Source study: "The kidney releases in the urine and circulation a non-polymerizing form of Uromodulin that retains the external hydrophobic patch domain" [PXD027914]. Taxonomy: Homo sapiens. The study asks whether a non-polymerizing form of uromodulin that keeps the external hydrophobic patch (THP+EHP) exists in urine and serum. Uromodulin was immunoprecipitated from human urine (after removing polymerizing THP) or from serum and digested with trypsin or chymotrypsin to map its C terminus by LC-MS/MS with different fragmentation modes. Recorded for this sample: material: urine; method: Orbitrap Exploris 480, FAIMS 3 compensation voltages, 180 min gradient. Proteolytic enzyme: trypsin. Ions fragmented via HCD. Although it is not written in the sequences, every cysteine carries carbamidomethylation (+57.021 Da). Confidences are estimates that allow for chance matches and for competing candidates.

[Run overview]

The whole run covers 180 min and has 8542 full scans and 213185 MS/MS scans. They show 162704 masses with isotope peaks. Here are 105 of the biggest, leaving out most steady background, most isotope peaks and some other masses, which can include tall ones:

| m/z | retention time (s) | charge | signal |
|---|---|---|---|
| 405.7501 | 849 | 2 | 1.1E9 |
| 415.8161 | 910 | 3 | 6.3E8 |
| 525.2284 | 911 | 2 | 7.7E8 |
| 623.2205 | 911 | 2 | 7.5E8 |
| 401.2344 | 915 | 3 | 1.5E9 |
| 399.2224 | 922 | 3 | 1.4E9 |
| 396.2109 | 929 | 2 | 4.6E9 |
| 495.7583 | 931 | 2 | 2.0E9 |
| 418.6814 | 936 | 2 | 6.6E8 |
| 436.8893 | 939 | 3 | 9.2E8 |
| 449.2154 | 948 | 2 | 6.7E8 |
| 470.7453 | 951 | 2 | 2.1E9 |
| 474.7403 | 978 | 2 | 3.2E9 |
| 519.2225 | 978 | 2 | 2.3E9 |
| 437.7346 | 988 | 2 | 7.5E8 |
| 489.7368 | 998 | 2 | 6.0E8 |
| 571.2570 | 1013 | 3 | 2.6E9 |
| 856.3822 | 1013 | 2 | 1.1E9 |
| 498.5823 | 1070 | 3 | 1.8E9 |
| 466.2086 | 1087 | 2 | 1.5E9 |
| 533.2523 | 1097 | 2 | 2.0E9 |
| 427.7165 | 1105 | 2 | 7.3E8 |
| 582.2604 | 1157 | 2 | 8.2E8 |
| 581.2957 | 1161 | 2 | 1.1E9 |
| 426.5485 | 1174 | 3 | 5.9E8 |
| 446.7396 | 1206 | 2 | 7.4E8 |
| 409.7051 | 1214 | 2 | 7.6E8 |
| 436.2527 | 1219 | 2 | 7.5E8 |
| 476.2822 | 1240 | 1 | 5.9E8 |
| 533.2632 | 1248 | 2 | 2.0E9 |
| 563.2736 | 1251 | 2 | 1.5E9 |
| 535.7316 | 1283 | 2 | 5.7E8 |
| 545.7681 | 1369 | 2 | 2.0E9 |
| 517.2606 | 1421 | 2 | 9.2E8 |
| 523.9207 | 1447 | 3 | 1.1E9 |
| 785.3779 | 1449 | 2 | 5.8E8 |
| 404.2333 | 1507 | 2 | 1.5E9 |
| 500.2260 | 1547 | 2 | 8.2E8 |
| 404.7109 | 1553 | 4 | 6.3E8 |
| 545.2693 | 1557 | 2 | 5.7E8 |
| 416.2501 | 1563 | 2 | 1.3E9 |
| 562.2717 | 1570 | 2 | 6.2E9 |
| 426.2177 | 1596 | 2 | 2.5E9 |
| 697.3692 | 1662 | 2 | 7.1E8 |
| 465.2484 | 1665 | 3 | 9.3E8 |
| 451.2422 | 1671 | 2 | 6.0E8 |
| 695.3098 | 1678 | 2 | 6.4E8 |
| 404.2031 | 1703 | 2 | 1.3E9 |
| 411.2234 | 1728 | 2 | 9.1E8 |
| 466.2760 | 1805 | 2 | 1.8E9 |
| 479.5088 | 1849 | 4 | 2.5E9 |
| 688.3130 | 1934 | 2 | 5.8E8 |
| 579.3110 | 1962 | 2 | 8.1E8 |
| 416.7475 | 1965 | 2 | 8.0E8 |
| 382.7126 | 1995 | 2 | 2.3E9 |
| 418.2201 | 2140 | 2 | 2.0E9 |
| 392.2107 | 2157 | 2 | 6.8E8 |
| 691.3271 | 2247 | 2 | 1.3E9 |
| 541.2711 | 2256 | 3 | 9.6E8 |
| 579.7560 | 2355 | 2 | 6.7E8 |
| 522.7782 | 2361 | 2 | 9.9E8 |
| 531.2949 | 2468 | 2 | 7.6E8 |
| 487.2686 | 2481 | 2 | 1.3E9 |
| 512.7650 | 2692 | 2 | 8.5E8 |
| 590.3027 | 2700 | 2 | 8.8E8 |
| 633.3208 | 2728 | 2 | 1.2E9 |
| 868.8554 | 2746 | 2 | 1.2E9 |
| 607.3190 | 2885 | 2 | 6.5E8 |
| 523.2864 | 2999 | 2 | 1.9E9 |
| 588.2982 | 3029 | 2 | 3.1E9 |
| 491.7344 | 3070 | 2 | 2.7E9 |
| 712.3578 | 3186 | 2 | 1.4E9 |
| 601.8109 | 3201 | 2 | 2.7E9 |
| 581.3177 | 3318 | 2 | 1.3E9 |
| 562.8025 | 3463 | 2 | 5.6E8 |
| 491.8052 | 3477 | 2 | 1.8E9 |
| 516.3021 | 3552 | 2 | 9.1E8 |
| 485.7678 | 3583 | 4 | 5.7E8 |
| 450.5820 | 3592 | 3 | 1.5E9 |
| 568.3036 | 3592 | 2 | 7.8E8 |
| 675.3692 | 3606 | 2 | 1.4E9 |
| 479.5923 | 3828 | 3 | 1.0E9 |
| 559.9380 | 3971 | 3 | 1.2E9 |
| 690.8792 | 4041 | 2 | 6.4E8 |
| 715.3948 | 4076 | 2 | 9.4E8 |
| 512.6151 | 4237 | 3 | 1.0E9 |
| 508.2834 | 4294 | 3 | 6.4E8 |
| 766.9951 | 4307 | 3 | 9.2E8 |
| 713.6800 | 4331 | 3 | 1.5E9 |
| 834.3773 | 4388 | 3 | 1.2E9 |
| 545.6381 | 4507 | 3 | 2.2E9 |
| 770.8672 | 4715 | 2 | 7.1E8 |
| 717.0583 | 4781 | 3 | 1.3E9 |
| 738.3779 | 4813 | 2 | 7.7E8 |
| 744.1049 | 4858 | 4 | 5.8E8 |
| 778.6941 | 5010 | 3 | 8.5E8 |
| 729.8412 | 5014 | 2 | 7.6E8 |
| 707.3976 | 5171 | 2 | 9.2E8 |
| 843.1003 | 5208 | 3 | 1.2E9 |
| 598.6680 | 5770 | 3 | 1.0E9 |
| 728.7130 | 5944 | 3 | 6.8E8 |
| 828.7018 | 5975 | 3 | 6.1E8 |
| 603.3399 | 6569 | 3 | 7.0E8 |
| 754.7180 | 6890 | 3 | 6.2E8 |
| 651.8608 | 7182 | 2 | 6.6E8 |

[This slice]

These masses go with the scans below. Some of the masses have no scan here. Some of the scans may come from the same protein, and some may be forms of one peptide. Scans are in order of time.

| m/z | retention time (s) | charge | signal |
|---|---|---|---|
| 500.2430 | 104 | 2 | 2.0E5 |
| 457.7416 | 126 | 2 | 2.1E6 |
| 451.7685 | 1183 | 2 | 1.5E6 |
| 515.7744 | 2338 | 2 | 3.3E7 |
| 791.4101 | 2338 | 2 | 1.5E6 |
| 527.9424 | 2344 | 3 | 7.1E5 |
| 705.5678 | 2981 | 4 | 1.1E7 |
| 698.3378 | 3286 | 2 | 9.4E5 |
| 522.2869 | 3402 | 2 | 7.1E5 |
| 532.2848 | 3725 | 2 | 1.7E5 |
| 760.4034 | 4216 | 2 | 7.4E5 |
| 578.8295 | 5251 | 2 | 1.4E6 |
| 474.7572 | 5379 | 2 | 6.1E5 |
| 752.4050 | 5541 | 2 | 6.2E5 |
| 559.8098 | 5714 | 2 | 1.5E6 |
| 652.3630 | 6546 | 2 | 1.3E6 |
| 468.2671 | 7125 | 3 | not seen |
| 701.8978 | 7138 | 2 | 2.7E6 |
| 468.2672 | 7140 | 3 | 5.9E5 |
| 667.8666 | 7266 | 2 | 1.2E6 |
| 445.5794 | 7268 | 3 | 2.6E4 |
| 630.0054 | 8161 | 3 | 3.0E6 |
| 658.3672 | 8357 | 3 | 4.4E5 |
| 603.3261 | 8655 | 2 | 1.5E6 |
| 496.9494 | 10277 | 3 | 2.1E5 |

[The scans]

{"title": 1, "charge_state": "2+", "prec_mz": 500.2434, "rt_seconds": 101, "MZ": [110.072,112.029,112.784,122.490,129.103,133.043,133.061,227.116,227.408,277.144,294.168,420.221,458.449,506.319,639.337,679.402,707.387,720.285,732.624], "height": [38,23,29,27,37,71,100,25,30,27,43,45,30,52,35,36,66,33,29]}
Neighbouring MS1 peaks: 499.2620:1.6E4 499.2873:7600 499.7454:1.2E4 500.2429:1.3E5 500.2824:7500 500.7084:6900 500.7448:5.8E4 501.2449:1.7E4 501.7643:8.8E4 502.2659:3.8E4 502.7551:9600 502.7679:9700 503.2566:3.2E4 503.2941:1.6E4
Top hit: HRVIGSGCN, probability 0.98
Marked peaks: 110.072 [imm H] | 133.043 [imm C(cam)] | 133.061 [y1] | 277.144 [b2-NH3] | 294.168 [b2] | 506.319 [b4] | 679.402 [a7] | 707.387 [b7]

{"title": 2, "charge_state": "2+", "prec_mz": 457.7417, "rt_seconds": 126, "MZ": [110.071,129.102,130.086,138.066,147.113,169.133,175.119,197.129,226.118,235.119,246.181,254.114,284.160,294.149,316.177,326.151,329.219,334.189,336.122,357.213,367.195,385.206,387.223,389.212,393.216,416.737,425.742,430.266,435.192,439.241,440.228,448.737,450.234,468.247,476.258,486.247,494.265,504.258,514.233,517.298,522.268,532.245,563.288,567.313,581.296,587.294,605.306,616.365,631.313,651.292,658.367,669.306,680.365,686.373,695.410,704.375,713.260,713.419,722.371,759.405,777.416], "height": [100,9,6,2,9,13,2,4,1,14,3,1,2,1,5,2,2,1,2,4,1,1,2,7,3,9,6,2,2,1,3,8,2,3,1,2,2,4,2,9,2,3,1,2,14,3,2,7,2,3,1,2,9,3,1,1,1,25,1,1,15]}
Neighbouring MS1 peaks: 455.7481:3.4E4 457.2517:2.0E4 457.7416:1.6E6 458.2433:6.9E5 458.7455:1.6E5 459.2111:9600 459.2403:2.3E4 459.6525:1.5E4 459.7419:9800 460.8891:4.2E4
Top hit: HPVSTM(ox)VK, probability 0.99
Marked peaks: 110.071 [imm H] | 129.102 [y1-H2O] | 130.086 [y1-NH3] | 147.113 [y1] | 169.133 [PV-CO internal] | 197.129 [PV internal] | 235.119 [b2] | 246.181 [y2] | 284.160 [PVS internal] | 316.177 [b3-H2O] | 326.151 [b6-H2O(2+)] | 329.219 [y3-CH4SO] | 334.189 [b3] | 336.122 [STM(ox) internal] | 357.213 [y7-CH4SO(2+)] | 385.206 [PVST internal] | 389.212 [y7(2+)] | 393.216 [y3] | 425.742 [precursor-CH4SO(2+)] | 430.266 [y4-CH4SO] | 435.192 [VSTM(ox) internal] | 448.737 [precursor-H2O(2+)] | 476.258 [y4-H2O] | 494.265 [y4] | 504.258 [b5-H2O] | 517.298 [y5-CH4SO] | 522.268 [b5] | 532.245 [PVSTM(ox) internal] | 563.288 [y5-H2O] | 581.296 [y5] | 605.306 [b6-CH4SO] | 616.365 [y6-CH4SO] | 631.313 [PVSTM(ox)V internal] | 651.292 [b6-H2O] | 669.306 [b6] | 680.365 [y6] | 704.375 [b7-CH4SO] | 713.419 [y7-CH4SO] | 759.405 [y7-H2O] | 777.416 [y7]

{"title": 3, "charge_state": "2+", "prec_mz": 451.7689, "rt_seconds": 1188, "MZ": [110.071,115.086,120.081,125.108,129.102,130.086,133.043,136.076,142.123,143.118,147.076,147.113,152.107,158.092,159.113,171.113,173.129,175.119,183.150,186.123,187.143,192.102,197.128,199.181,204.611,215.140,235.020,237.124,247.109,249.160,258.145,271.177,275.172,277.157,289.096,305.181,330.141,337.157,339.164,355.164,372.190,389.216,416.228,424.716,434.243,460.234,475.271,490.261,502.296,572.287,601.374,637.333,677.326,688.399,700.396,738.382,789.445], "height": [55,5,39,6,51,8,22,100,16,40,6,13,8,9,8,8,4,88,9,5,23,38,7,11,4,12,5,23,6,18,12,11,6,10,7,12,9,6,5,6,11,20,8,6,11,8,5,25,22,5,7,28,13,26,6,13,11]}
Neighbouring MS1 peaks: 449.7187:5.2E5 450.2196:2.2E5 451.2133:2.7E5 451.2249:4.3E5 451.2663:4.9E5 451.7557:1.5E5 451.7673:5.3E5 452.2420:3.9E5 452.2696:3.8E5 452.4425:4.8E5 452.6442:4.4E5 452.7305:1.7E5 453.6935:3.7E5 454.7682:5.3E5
Top hit: LTSVINQK, probability 0.99
Marked peaks: 129.102 [y1-H2O] | 130.086 [y1-NH3] | 147.113 [y1] | 187.143 [a2] | 197.128 [b2-H2O] | 215.140 [b2] | 258.145 [y2-NH3] | 275.172 [y2] | 372.190 [y3-NH3] | 389.216 [y3] | 502.296 [y4] | 601.374 [y5] | 688.399 [y6] | 789.445 [y7]

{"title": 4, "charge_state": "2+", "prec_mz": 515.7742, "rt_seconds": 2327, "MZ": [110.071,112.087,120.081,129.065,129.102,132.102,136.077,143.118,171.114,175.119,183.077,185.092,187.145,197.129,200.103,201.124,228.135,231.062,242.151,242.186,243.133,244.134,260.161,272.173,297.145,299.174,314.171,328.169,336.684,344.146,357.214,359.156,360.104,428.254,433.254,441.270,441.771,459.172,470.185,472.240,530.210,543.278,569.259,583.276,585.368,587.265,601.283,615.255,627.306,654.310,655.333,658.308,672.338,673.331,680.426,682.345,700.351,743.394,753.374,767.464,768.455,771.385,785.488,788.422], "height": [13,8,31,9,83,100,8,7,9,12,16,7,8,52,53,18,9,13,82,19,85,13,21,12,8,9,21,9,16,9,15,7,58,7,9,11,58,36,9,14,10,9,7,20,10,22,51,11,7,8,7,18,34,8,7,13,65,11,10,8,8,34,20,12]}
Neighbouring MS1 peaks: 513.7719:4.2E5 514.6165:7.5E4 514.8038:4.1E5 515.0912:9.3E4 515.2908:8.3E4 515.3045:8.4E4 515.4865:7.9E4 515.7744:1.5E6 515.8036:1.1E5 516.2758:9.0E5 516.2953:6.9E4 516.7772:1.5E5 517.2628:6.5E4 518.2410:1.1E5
Top hit: LKDDEVAQL, probability 0.99
Marked peaks: 132.102 [y1] | 242.151 [y2-H2O] | 242.186 [b2] | 243.133 [y2-NH3] | 260.161 [y2] | 314.171 [y3-NH3] | 344.146 [DEV internal] | 357.214 [b3] | 359.156 [KDD internal] | 360.104 [DDE internal] | 459.172 [DDEV internal] | 472.240 [b4] | 583.276 [b5-H2O] | 601.283 [b5] | 682.345 [b6-H2O] | 700.351 [b6] | 743.394 [a7] | 753.374 [b7-H2O] | 771.385 [b7]

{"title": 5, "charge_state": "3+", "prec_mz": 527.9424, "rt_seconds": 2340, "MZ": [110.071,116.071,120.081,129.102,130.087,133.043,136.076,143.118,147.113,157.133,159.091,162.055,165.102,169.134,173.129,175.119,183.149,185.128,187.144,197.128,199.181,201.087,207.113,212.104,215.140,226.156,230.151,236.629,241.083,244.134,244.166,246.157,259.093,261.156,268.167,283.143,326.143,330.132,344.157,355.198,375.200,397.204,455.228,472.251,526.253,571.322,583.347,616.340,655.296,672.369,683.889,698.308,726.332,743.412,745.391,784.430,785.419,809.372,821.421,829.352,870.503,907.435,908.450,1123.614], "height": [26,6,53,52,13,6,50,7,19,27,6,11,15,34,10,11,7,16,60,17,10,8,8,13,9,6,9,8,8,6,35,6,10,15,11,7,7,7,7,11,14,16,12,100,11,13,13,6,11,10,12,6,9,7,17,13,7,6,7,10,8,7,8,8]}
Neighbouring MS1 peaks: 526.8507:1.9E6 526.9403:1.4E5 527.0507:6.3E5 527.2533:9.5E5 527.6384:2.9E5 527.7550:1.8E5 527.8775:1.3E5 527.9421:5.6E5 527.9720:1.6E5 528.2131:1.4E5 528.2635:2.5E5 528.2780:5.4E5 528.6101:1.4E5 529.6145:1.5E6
Top hit: IAPVAEEEATVPNNK, probability 0.99
Marked peaks: 129.102 [y1-H2O] | 130.087 [y1-NH3] | 147.113 [y1] | 157.133 [a2] | 185.128 [b2] | 236.629 [y4(2+)] | 261.156 [y2] | 268.167 [APV internal] | 330.132 [AEE internal] | 375.200 [y3] | 455.228 [y4-NH3] | 472.251 [y4] | 526.253 [PVAEE internal] | 571.322 [y5] | 655.296 [PVAEEE internal] | 672.369 [y6] | 743.412 [y7]

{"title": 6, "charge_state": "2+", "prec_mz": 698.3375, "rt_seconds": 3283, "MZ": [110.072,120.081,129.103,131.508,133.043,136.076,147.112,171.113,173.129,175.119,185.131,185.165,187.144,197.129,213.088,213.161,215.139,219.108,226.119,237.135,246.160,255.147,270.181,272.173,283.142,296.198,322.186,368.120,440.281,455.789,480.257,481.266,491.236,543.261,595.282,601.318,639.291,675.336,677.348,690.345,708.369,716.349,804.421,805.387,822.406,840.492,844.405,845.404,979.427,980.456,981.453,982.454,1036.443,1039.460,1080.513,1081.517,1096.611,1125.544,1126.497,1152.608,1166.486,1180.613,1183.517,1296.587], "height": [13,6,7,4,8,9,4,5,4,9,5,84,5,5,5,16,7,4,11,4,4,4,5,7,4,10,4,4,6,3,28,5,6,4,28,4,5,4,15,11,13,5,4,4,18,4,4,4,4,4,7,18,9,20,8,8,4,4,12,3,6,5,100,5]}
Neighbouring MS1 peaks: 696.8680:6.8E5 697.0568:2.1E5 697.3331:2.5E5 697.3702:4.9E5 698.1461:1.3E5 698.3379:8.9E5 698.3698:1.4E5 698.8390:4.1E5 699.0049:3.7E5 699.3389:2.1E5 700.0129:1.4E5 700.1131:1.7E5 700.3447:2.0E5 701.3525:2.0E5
Top hit: VIGSGCNLDSARF, probability 0.99
Marked peaks: 120.081 [imm F] | 133.043 [imm C(cam)] | 171.113 [IG internal] | 185.165 [a2] | 213.161 [b2] | 270.181 [b3] | 322.186 [y2] | 480.257 [y4] | 595.282 [y5] | 690.345 [y6-H2O] | 708.369 [y6] | 805.387 [y7-NH3] | 822.406 [y7] | 982.454 [y8] | 1039.460 [y9] | 1126.497 [y10] | 1166.486 [y11-NH3] | 1183.517 [y11] | 1296.587 [y12]

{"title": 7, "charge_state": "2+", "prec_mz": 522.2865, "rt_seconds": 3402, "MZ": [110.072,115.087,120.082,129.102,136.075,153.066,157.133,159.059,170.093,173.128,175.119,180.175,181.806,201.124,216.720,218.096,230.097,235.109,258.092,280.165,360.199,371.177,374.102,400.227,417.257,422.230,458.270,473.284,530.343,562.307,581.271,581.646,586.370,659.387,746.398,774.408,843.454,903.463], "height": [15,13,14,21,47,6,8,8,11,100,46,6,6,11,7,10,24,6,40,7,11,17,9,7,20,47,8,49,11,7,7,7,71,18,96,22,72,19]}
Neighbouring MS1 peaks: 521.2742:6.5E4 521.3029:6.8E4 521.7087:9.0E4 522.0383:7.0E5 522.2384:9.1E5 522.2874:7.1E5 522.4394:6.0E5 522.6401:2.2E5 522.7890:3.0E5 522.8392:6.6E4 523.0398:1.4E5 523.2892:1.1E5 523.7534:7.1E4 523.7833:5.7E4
Top hit: SLPCILNAR, probability 0.99
Marked peaks: 173.128 [a2] | 175.119 [y1] | 201.124 [b2] | 230.097 [PC-CO internal] | 258.092 [PC internal] | 280.165 [b3-H2O] | 360.199 [y3] | 371.177 [LPC internal] | 422.230 [y7(2+)] | 473.284 [y4] | 586.370 [y5] | 746.398 [y6] | 843.454 [y7]

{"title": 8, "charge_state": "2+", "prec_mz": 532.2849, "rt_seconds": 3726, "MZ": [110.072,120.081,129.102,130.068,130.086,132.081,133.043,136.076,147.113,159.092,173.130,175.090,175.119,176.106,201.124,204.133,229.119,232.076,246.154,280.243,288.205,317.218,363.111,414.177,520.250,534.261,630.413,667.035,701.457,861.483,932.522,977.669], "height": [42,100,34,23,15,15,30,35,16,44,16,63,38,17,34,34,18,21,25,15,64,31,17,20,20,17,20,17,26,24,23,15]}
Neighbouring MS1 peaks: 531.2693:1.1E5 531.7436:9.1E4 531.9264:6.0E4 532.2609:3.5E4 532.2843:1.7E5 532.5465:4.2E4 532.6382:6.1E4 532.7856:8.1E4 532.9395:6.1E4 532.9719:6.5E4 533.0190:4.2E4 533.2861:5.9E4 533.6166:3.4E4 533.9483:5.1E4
Top hit: MACAISILGK, probability 0.99
Marked peaks: 129.102 [y1-H2O] | 130.086 [y1-NH3] | 133.043 [imm C(cam)] | 147.113 [y1] | 175.090 [a2] | 204.133 [y2] | 317.218 [y3] | 363.111 [b3] | 630.413 [y6] | 701.457 [y7] | 861.483 [y8] | 932.522 [y9]

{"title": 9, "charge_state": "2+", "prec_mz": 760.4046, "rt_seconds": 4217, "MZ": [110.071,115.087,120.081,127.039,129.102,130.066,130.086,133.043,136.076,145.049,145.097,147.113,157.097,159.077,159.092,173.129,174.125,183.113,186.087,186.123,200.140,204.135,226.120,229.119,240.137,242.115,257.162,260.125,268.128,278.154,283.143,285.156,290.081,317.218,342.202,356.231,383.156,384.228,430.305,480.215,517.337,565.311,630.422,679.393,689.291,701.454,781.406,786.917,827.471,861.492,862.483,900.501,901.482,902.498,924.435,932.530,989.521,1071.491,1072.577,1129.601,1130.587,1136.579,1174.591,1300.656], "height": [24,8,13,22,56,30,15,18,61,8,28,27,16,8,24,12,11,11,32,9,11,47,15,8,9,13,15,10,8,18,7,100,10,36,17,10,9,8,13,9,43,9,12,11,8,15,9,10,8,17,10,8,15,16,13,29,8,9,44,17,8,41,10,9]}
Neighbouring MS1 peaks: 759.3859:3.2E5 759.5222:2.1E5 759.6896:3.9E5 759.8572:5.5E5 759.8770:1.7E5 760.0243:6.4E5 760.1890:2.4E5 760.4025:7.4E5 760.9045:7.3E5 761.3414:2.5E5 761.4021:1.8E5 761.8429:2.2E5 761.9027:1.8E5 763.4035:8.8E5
Against scan 8, the neutral mass is about 456.24 Da heavier. Recurring here: scan 8's y1, y2, y3, y6, y7, y8 and y9.
Top hit: VGQVGM(ox)ACAISILGK, probability 0.99
Marked peaks: 129.102 [a2] | 130.086 [y1-NH3] | 133.043 [imm C(cam)] | 147.113 [y1] | 157.097 [b2] | 186.087 [GQ internal] | 186.123 [y2-H2O] | 204.135 [y2] | 257.162 [a3] | 268.128 [b3-NH3] | 285.156 [b3] | 317.218 [y3] | 356.231 [a4] | 384.228 [b4] | 430.305 [y4] | 517.337 [y5] | 630.422 [y6] | 701.454 [y7] | 861.492 [y8] | 932.530 [y9] | 1072.577 [y11-CH4SO] | 1136.579 [y11]

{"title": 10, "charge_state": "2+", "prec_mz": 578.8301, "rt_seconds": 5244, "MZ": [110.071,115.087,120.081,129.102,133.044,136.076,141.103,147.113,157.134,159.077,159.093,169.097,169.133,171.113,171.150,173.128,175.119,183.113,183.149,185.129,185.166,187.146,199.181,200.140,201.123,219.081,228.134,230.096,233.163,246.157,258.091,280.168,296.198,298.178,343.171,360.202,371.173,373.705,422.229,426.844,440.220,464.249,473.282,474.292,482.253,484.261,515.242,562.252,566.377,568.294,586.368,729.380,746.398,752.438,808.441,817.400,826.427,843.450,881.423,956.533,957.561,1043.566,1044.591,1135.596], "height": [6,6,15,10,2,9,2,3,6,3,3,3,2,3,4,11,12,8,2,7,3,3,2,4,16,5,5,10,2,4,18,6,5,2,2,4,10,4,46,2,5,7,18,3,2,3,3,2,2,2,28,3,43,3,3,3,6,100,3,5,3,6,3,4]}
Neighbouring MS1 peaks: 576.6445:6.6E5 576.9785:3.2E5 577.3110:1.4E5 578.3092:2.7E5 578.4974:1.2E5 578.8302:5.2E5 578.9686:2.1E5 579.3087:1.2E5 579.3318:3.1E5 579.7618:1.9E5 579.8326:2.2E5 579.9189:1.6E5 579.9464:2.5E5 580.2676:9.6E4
Relative to scan 7, the neutral mass is about 113.09 Da heavier. The peaks in common include scan 7's y1, y3, y4, y5, y6, y7 and y7(2+).
Top hit: LSLPCILNAR, probability 0.99
Marked peaks: 133.044 [imm C(cam)] | 173.128 [a2] | 175.119 [y1] | 183.113 [b2-H2O] | 200.140 [LN-CO internal] | 201.123 [b2] | 228.134 [LN internal] | 230.096 [PC-CO internal] | 246.157 [y2] | 258.091 [PC internal] | 280.168 [SLP-H2O internal] | 296.198 [b3-H2O] | 298.178 [SLP internal] | 343.171 [y3-NH3] | 360.202 [y3] | 371.173 [LPC internal] | 373.705 [y6(2+)] | 422.229 [y7(2+)] | 473.282 [y4] | 484.261 [LPCI internal] | 586.368 [y5] | 746.398 [y6] | 826.427 [y7-NH3] | 843.450 [y7] | 956.533 [y8] | 1043.566 [y9]

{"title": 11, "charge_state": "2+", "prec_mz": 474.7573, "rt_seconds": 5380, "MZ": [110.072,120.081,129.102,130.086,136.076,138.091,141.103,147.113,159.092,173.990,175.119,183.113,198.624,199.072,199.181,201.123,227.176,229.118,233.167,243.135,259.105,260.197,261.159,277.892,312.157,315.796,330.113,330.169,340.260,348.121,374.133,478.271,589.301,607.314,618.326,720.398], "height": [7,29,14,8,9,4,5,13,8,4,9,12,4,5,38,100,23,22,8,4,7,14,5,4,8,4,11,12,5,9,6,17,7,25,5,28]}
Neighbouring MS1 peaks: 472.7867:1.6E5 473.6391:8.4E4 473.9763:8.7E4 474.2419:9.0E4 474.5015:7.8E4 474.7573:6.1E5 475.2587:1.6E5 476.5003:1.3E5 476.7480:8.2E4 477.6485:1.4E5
Top hit: DLIESMLK, probability 0.99
Marked peaks: 129.102 [y1-H2O] | 130.086 [y1-NH3] | 147.113 [y1] | 199.181 [LI-CO internal] | 201.123 [a2] | 227.176 [LI internal] | 229.118 [b2] | 243.135 [IE internal] | 260.197 [y2] | 312.157 [IES-H2O internal] | 330.113 [ESM-H2O internal] | 330.169 [IES internal] | 348.121 [ESM internal] | 478.271 [y4] | 589.301 [y5-H2O] | 607.314 [y5] | 720.398 [y6]

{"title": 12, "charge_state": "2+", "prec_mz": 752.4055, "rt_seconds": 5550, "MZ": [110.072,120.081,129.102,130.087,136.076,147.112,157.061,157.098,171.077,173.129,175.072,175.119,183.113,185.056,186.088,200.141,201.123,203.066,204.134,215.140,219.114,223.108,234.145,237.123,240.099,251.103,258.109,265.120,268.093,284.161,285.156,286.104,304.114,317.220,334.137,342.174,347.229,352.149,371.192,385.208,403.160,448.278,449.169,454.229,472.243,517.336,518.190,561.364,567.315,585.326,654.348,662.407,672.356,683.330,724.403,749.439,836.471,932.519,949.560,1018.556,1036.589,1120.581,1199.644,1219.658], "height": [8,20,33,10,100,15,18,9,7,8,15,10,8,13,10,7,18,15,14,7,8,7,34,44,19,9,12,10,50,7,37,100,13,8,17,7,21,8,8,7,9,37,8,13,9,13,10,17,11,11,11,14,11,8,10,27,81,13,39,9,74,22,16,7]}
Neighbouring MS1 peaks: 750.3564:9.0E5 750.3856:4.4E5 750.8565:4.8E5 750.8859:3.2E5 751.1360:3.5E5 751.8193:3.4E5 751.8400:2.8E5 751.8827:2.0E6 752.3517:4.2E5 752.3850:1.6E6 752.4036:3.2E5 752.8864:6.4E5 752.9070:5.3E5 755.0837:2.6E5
Against scan 9, the neutral mass is about 16.00 Da lighter. The peaks in common include scan 9's b2, b3, y1, y2, y3, y5 and y9. Shifted by that mass: that scan's y11 to 1120.581.
Top hit: VGQVGMACAISILGK, probability 0.90
Marked peaks: 129.102 [a2] | 130.087 [y1-NH3] | 147.112 [y1] | 157.098 [b2] | 204.134 [y2] | 285.156 [b3] | 317.220 [y3] | 517.336 [y5] | 932.519 [y9] | 1120.581 [y11] | 1219.658 [y12]

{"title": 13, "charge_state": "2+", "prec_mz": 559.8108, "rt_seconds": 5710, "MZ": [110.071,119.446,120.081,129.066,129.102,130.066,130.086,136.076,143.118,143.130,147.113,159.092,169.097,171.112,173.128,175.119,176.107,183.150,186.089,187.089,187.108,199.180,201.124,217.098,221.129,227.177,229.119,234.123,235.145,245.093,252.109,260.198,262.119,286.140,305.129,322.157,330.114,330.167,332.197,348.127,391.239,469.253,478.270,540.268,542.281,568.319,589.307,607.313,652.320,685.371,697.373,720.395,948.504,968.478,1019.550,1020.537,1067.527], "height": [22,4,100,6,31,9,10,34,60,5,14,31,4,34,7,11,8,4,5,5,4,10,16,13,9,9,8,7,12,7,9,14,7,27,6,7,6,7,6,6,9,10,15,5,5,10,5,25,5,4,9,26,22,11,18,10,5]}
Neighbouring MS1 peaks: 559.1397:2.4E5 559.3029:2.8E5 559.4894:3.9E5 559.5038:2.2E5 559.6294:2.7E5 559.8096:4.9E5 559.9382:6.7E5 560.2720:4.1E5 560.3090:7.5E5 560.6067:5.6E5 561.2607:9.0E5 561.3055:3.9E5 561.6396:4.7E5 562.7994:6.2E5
Compared with scan 11, the neutral mass is about 170.11 Da heavier. Recurring here: scan 11's y1, y2, y4, y5 and y6.
Top hit: VADLIESMLK, probability 0.99
Marked peaks: 129.102 [y1-H2O] | 130.086 [y1-NH3] | 143.118 [a2] | 147.113 [y1] | 171.112 [b2] | 260.198 [y2] | 286.140 [b3] | 330.167 [IES internal] | 391.239 [y3] | 478.270 [y4] | 589.307 [y5-H2O] | 607.313 [y5] | 720.395 [y6] | 948.504 [y8] | 1019.550 [y9]

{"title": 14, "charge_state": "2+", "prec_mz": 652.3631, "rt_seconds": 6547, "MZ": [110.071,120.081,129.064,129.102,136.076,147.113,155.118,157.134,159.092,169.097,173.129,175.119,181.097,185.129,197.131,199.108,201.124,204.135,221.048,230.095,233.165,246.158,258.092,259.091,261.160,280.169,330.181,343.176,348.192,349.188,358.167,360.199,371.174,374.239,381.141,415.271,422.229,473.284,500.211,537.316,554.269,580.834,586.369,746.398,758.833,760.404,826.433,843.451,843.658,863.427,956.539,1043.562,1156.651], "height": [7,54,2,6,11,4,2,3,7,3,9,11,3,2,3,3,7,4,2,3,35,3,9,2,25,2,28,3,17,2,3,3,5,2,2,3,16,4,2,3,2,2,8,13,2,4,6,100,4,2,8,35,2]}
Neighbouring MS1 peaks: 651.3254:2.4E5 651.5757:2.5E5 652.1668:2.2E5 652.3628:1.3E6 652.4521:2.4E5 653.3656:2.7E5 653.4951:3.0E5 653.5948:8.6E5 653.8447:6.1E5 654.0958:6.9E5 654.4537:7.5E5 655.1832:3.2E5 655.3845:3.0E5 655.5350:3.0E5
Against scan 10, this peptide measures about 147.07 Da heavier. Recurring here: that scan's y3, y4, y5, y6, y7, y7(2+), y8 and y9. Shifted by that mass: that scan's b2 to 348.192 (b3 here).
Top hit: FLSLPCILNAR, probability 0.99
Marked peaks: 120.081 [imm F] | 173.129 [LS-CO internal] | 175.119 [y1] | 201.124 [LS internal] | 230.095 [PC-CO internal] | 233.165 [a2] | 246.158 [y2] | 258.092 [PC internal] | 261.160 [b2] | 330.181 [b3-H2O] | 343.176 [y3-NH3] | 348.192 [b3] | 360.199 [y3] | 371.174 [LPC internal] | 422.229 [y7(2+)] | 473.284 [y4] | 586.369 [y5] | 746.398 [y6] | 826.433 [y7-NH3] | 843.451 [y7] | 956.539 [y8] | 1043.562 [y9] | 1156.651 [y10]

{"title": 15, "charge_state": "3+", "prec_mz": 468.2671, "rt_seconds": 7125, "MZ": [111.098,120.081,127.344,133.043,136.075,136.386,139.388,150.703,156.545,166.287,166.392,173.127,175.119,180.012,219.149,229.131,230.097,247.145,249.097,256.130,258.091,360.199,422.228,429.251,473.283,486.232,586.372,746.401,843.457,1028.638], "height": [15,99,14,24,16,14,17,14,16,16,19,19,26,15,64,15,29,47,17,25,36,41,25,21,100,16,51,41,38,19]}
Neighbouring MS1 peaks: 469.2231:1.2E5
Compared with scan 14, this peptide measures about 99.07 Da heavier. The peaks in common include that scan's y1, y3, y4, y5, y6, y7 and y7(2+).
Top hit: VFLSLPCILNAR, probability 0.99
Marked peaks: 120.081 [imm F] | 133.043 [imm C(cam)] | 175.119 [y1] | 219.149 [a2] | 229.131 [b2-H2O] | 230.097 [PC-CO internal] | 247.145 [b2] | 258.091 [PC internal] | 360.199 [y3] | 422.228 [y7(2+)] | 429.251 [b4-H2O] | 473.283 [y4] | 586.372 [y5] | 746.401 [y6] | 843.457 [y7]

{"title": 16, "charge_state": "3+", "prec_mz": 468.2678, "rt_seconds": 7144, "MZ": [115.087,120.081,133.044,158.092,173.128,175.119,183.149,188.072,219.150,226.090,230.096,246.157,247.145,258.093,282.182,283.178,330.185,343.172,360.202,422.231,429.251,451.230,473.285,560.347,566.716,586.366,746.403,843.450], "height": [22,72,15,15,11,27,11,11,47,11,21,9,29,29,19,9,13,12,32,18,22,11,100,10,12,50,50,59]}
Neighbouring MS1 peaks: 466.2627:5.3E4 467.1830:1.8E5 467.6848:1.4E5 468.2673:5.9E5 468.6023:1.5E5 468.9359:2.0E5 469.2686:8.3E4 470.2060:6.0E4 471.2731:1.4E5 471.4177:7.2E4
The same precursor as scan 15 and at about the same time. Shared peaks include scan 15's b2, y1, y3, y4, y5, y6, y7 and y7(2+).
Top hit: VFLSLPCILNAR, probability 0.99
Marked peaks: 120.081 [imm F] | 133.044 [imm C(cam)] | 158.092 [y1-NH3] | 175.119 [y1] | 219.150 [a2] | 230.096 [PC-CO internal] | 246.157 [y2] | 247.145 [b2] | 258.093 [PC internal] | 343.172 [y3-NH3] | 360.202 [y3] | 422.231 [y7(2+)] | 429.251 [b4-H2O] | 473.285 [y4] | 560.347 [b5] | 586.366 [y5] | 746.403 [y6] | 843.450 [y7]

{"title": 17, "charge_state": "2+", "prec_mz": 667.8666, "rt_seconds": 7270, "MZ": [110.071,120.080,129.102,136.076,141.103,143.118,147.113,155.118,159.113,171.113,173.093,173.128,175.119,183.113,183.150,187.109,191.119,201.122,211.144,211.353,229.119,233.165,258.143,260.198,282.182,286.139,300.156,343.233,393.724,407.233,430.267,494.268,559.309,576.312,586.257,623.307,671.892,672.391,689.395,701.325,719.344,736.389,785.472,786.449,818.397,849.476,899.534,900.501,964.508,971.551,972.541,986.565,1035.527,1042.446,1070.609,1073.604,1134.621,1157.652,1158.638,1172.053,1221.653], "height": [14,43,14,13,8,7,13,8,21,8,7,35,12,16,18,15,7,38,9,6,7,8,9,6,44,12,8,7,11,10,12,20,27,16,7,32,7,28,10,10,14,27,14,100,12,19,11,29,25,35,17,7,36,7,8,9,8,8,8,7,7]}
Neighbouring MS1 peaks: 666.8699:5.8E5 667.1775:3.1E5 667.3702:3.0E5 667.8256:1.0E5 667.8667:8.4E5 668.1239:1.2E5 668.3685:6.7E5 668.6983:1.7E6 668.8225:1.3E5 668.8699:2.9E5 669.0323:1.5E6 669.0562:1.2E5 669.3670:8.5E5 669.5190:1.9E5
Top hit: LSVADLIESM(ox)LK, probability 0.99
Marked peaks: 129.102 [y1-H2O] | 147.113 [y1] | 173.128 [a2] | 183.113 [b2-H2O] | 201.122 [b2] | 258.143 [SVA internal] | 260.198 [y2] | 282.182 [b3-H2O] | 286.139 [VAD internal] | 300.156 [ADL internal] | 343.233 [y3-CH4SO] | 407.233 [y3] | 430.267 [y4-CH4SO] | 494.268 [y4] | 559.309 [y5-CH4SO] | 623.307 [y5] | 672.391 [y6-CH4SO] | 736.389 [y6] | 785.472 [y7-CH4SO] | 849.476 [y7] | 900.501 [y8-CH4SO] | 964.508 [y8] | 1035.527 [y9] | 1070.609 [y10-CH4SO] | 1134.621 [y10] | 1221.653 [y11]

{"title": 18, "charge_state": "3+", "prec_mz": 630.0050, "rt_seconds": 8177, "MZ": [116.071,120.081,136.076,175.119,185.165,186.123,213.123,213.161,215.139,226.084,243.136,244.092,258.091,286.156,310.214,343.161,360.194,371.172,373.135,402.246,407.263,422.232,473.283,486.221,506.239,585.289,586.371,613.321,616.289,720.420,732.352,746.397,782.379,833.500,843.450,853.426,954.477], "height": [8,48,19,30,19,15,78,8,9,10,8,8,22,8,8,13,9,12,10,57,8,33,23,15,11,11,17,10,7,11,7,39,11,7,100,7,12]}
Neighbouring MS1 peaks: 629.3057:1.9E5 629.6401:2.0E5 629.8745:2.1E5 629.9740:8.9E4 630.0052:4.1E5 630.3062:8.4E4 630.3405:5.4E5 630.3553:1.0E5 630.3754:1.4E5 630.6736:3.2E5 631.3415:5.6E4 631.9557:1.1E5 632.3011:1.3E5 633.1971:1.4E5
Compared with scan 16, this peptide measures about 485.21 Da heavier. Recurring here: scan 16's y1, y3, y4, y5, y6, y7 and y7(2+). Shifted by that mass: scan 16's b2 to 732.352 (b6 here).
Top hit: IENEVFLSLPCILNAR, probability 0.99
Marked peaks: 120.081 [imm F] | 175.119 [y1] | 215.139 [a2] | 226.084 [EN-H2O internal] | 243.136 [b2] | 244.092 [EN internal] | 258.091 [PC internal] | 343.161 [NEV internal] | 360.194 [y3] | 371.172 [LPC internal] | 373.135 [ENE internal] | 422.232 [y7(2+)] | 473.283 [y4] | 486.221 [b4] | 585.289 [b5] | 586.371 [y5] | 732.352 [b6] | 746.397 [y6] | 843.450 [y7]

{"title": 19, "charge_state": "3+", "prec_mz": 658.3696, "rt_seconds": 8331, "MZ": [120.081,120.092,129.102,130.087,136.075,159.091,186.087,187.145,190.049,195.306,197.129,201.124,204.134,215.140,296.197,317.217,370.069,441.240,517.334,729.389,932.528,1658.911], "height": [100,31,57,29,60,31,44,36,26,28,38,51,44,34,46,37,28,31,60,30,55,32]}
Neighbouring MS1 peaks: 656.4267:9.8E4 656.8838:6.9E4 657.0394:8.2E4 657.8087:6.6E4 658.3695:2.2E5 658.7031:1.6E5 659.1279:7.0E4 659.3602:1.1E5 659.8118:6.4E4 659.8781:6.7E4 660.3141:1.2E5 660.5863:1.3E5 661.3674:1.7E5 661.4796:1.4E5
Compared with scan 12, this peptide measures about 469.29 Da heavier. The peaks in common include that scan's y2, y3, y5 and y9.
Top hit: ITVVGVGQVGMACAISILGK, probability 0.90
Marked peaks: 129.102 [y1-H2O] | 130.087 [y1-NH3] | 186.087 [GQ internal] | 187.145 [a2] | 197.129 [b2-H2O] | 201.124 [TV internal] | 204.134 [y2] | 215.140 [b2] | 296.197 [b3-H2O] | 317.217 [y3] | 517.334 [y5] | 932.528 [y9]

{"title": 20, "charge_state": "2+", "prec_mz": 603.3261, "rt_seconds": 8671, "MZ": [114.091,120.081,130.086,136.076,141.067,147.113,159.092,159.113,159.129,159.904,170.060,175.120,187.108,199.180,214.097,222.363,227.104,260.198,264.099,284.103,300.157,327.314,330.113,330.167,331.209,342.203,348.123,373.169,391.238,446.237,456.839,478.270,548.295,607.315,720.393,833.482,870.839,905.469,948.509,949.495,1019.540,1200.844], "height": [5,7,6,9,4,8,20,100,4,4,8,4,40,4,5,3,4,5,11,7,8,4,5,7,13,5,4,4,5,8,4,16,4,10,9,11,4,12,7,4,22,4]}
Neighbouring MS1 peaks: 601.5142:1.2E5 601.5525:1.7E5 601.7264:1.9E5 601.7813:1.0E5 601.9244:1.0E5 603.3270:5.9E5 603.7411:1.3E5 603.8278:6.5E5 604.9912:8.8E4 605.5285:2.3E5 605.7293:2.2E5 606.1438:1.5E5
Against scan 13, this peptide measures about 87.03 Da heavier. The peaks in common include scan 13's y1, y2, y3, y4, y5, y6, y8 and y9. Shifted by that mass: that scan's b3 to 373.169 (b4 here).
Top hit: SVADLIESMLK, probability 0.99
Marked peaks: 130.086 [y1-NH3] | 147.113 [y1] | 159.113 [a2] | 187.108 [b2] | 260.198 [y2] | 300.157 [ADL internal] | 330.113 [ESM-H2O internal] | 330.167 [IES internal] | 342.203 [DLI internal] | 348.123 [ESM internal] | 373.169 [b4] | 391.238 [y3] | 478.270 [y4] | 607.315 [y5] | 720.393 [y6] | 833.482 [y7] | 948.509 [y8] | 1019.540 [y9]

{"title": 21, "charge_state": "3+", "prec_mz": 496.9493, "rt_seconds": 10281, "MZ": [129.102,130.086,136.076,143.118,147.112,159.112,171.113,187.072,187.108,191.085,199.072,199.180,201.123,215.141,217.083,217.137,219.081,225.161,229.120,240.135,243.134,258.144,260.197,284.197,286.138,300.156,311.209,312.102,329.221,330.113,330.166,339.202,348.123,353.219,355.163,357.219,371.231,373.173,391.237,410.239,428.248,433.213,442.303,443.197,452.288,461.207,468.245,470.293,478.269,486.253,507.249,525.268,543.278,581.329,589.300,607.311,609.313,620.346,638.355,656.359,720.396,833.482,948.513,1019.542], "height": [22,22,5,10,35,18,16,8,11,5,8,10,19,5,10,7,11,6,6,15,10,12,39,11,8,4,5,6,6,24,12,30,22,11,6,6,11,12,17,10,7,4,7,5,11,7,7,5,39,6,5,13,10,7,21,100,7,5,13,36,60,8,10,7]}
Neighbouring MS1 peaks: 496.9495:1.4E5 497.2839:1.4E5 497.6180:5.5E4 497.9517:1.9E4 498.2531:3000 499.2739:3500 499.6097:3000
Compared with scan 20, the neutral mass is about 283.19 Da heavier. Recurring here: scan 20's y2, y3, y4, y5, y6, y7, y8 and y9. Moved by the same mass: that scan's b2 to 470.293 (b5 here), b4 to 656.359 (b7 here).
Top hit: IGLSVADLIESMLK, probability 0.99
Marked peaks: 129.102 [y1-H2O] | 130.086 [y1-NH3] | 143.118 [a2] | 147.112 [y1] | 159.112 [SV-CO internal] | 171.113 [b2] | 187.072 [AD internal] | 187.108 [SV internal] | 191.085 [SM-CO internal] | 199.072 [ES-H2O internal] | 201.123 [LS internal] | 215.141 [IE-CO internal] | 217.083 [ES internal] | 219.081 [SM internal] | 229.120 [DL internal] | 240.135 [GLS-H2O internal] | 243.134 [IE internal] | 258.144 [GLS internal] | 260.197 [y2] | 284.197 [b3] | 286.138 [VAD internal] | 300.156 [ADL internal] | 330.113 [ESM-H2O internal] | 330.166 [IES internal] | 348.123 [ESM internal] | 353.219 [b4-H2O] | 371.231 [b4] | 373.173 [SVAD internal] | 391.237 [y3] | 442.303 [a5] | 452.288 [b5-H2O] | 461.207 [IESM internal] | 470.293 [b5] | 478.269 [y4] | 589.300 [y5-H2O] | 607.311 [y5] | 638.355 [b7-H2O] | 656.359 [b7] | 720.396 [y6] | 833.482 [y7] | 948.513 [y8] | 1019.542 [y9]

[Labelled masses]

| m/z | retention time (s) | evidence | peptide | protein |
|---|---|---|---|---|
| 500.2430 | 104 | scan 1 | HRVIGSGCN | LDHB |
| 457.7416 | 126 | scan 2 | HPVSTM(ox)VK | LDHB (or a close relative) |
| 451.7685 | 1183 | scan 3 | LTSVINQK | LDHB |
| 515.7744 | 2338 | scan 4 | LKDDEVAQL | LDHB |
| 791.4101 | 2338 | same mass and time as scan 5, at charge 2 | IAPVAEEEATVPNNK | LDHB |
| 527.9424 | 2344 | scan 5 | IAPVAEEEATVPNNK | LDHB |
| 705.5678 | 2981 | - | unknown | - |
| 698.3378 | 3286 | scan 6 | VIGSGCNLDSARF | LDHB (or a close relative) |
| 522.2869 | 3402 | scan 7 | SLPCILNAR | LDHB |
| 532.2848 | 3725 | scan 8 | MACAISILGK | LDHB |
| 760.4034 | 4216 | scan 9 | VGQVGM(ox)ACAISILGK | LDHB |
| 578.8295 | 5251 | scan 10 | LSLPCILNAR | LDHB |
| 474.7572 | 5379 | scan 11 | DLIESMLK | LDHB |
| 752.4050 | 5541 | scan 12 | VGQVGMACAISILGK | LDHB |
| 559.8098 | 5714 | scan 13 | VADLIESMLK | LDHB |
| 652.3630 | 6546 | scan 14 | FLSLPCILNAR | LDHB |
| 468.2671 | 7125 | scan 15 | VFLSLPCILNAR | LDHB |
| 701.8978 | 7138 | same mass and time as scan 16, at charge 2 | VFLSLPCILNAR | LDHB |
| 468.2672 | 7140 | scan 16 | VFLSLPCILNAR | LDHB |
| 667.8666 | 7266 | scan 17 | LSVADLIESM(ox)LK | LDHB |
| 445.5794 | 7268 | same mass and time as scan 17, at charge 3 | LSVADLIESM(ox)LK | LDHB |
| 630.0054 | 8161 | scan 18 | IENEVFLSLPCILNAR | LDHB |
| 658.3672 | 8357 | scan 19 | ITVVGVGQVGMACAISILGK | LDHB |
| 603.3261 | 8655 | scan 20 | SVADLIESMLK | LDHB |
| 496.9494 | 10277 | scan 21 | IGLSVADLIESMLK | LDHB |

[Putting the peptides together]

- Scans 1, 2, 3, 4, 5, 6, 7, 8, 9, 10, 11, 12, 13, 14, 15, 16, 17, 18, 19, 20 and 21: 19 peptides of L-lactate dehydrogenase B chain (LDHB, P07195). These scans cover residues 9-43, 157-171, 253-266, 272-279, 284-299 and 301-317 of its 334 residues. 2 of the peptides could also come from a close relative.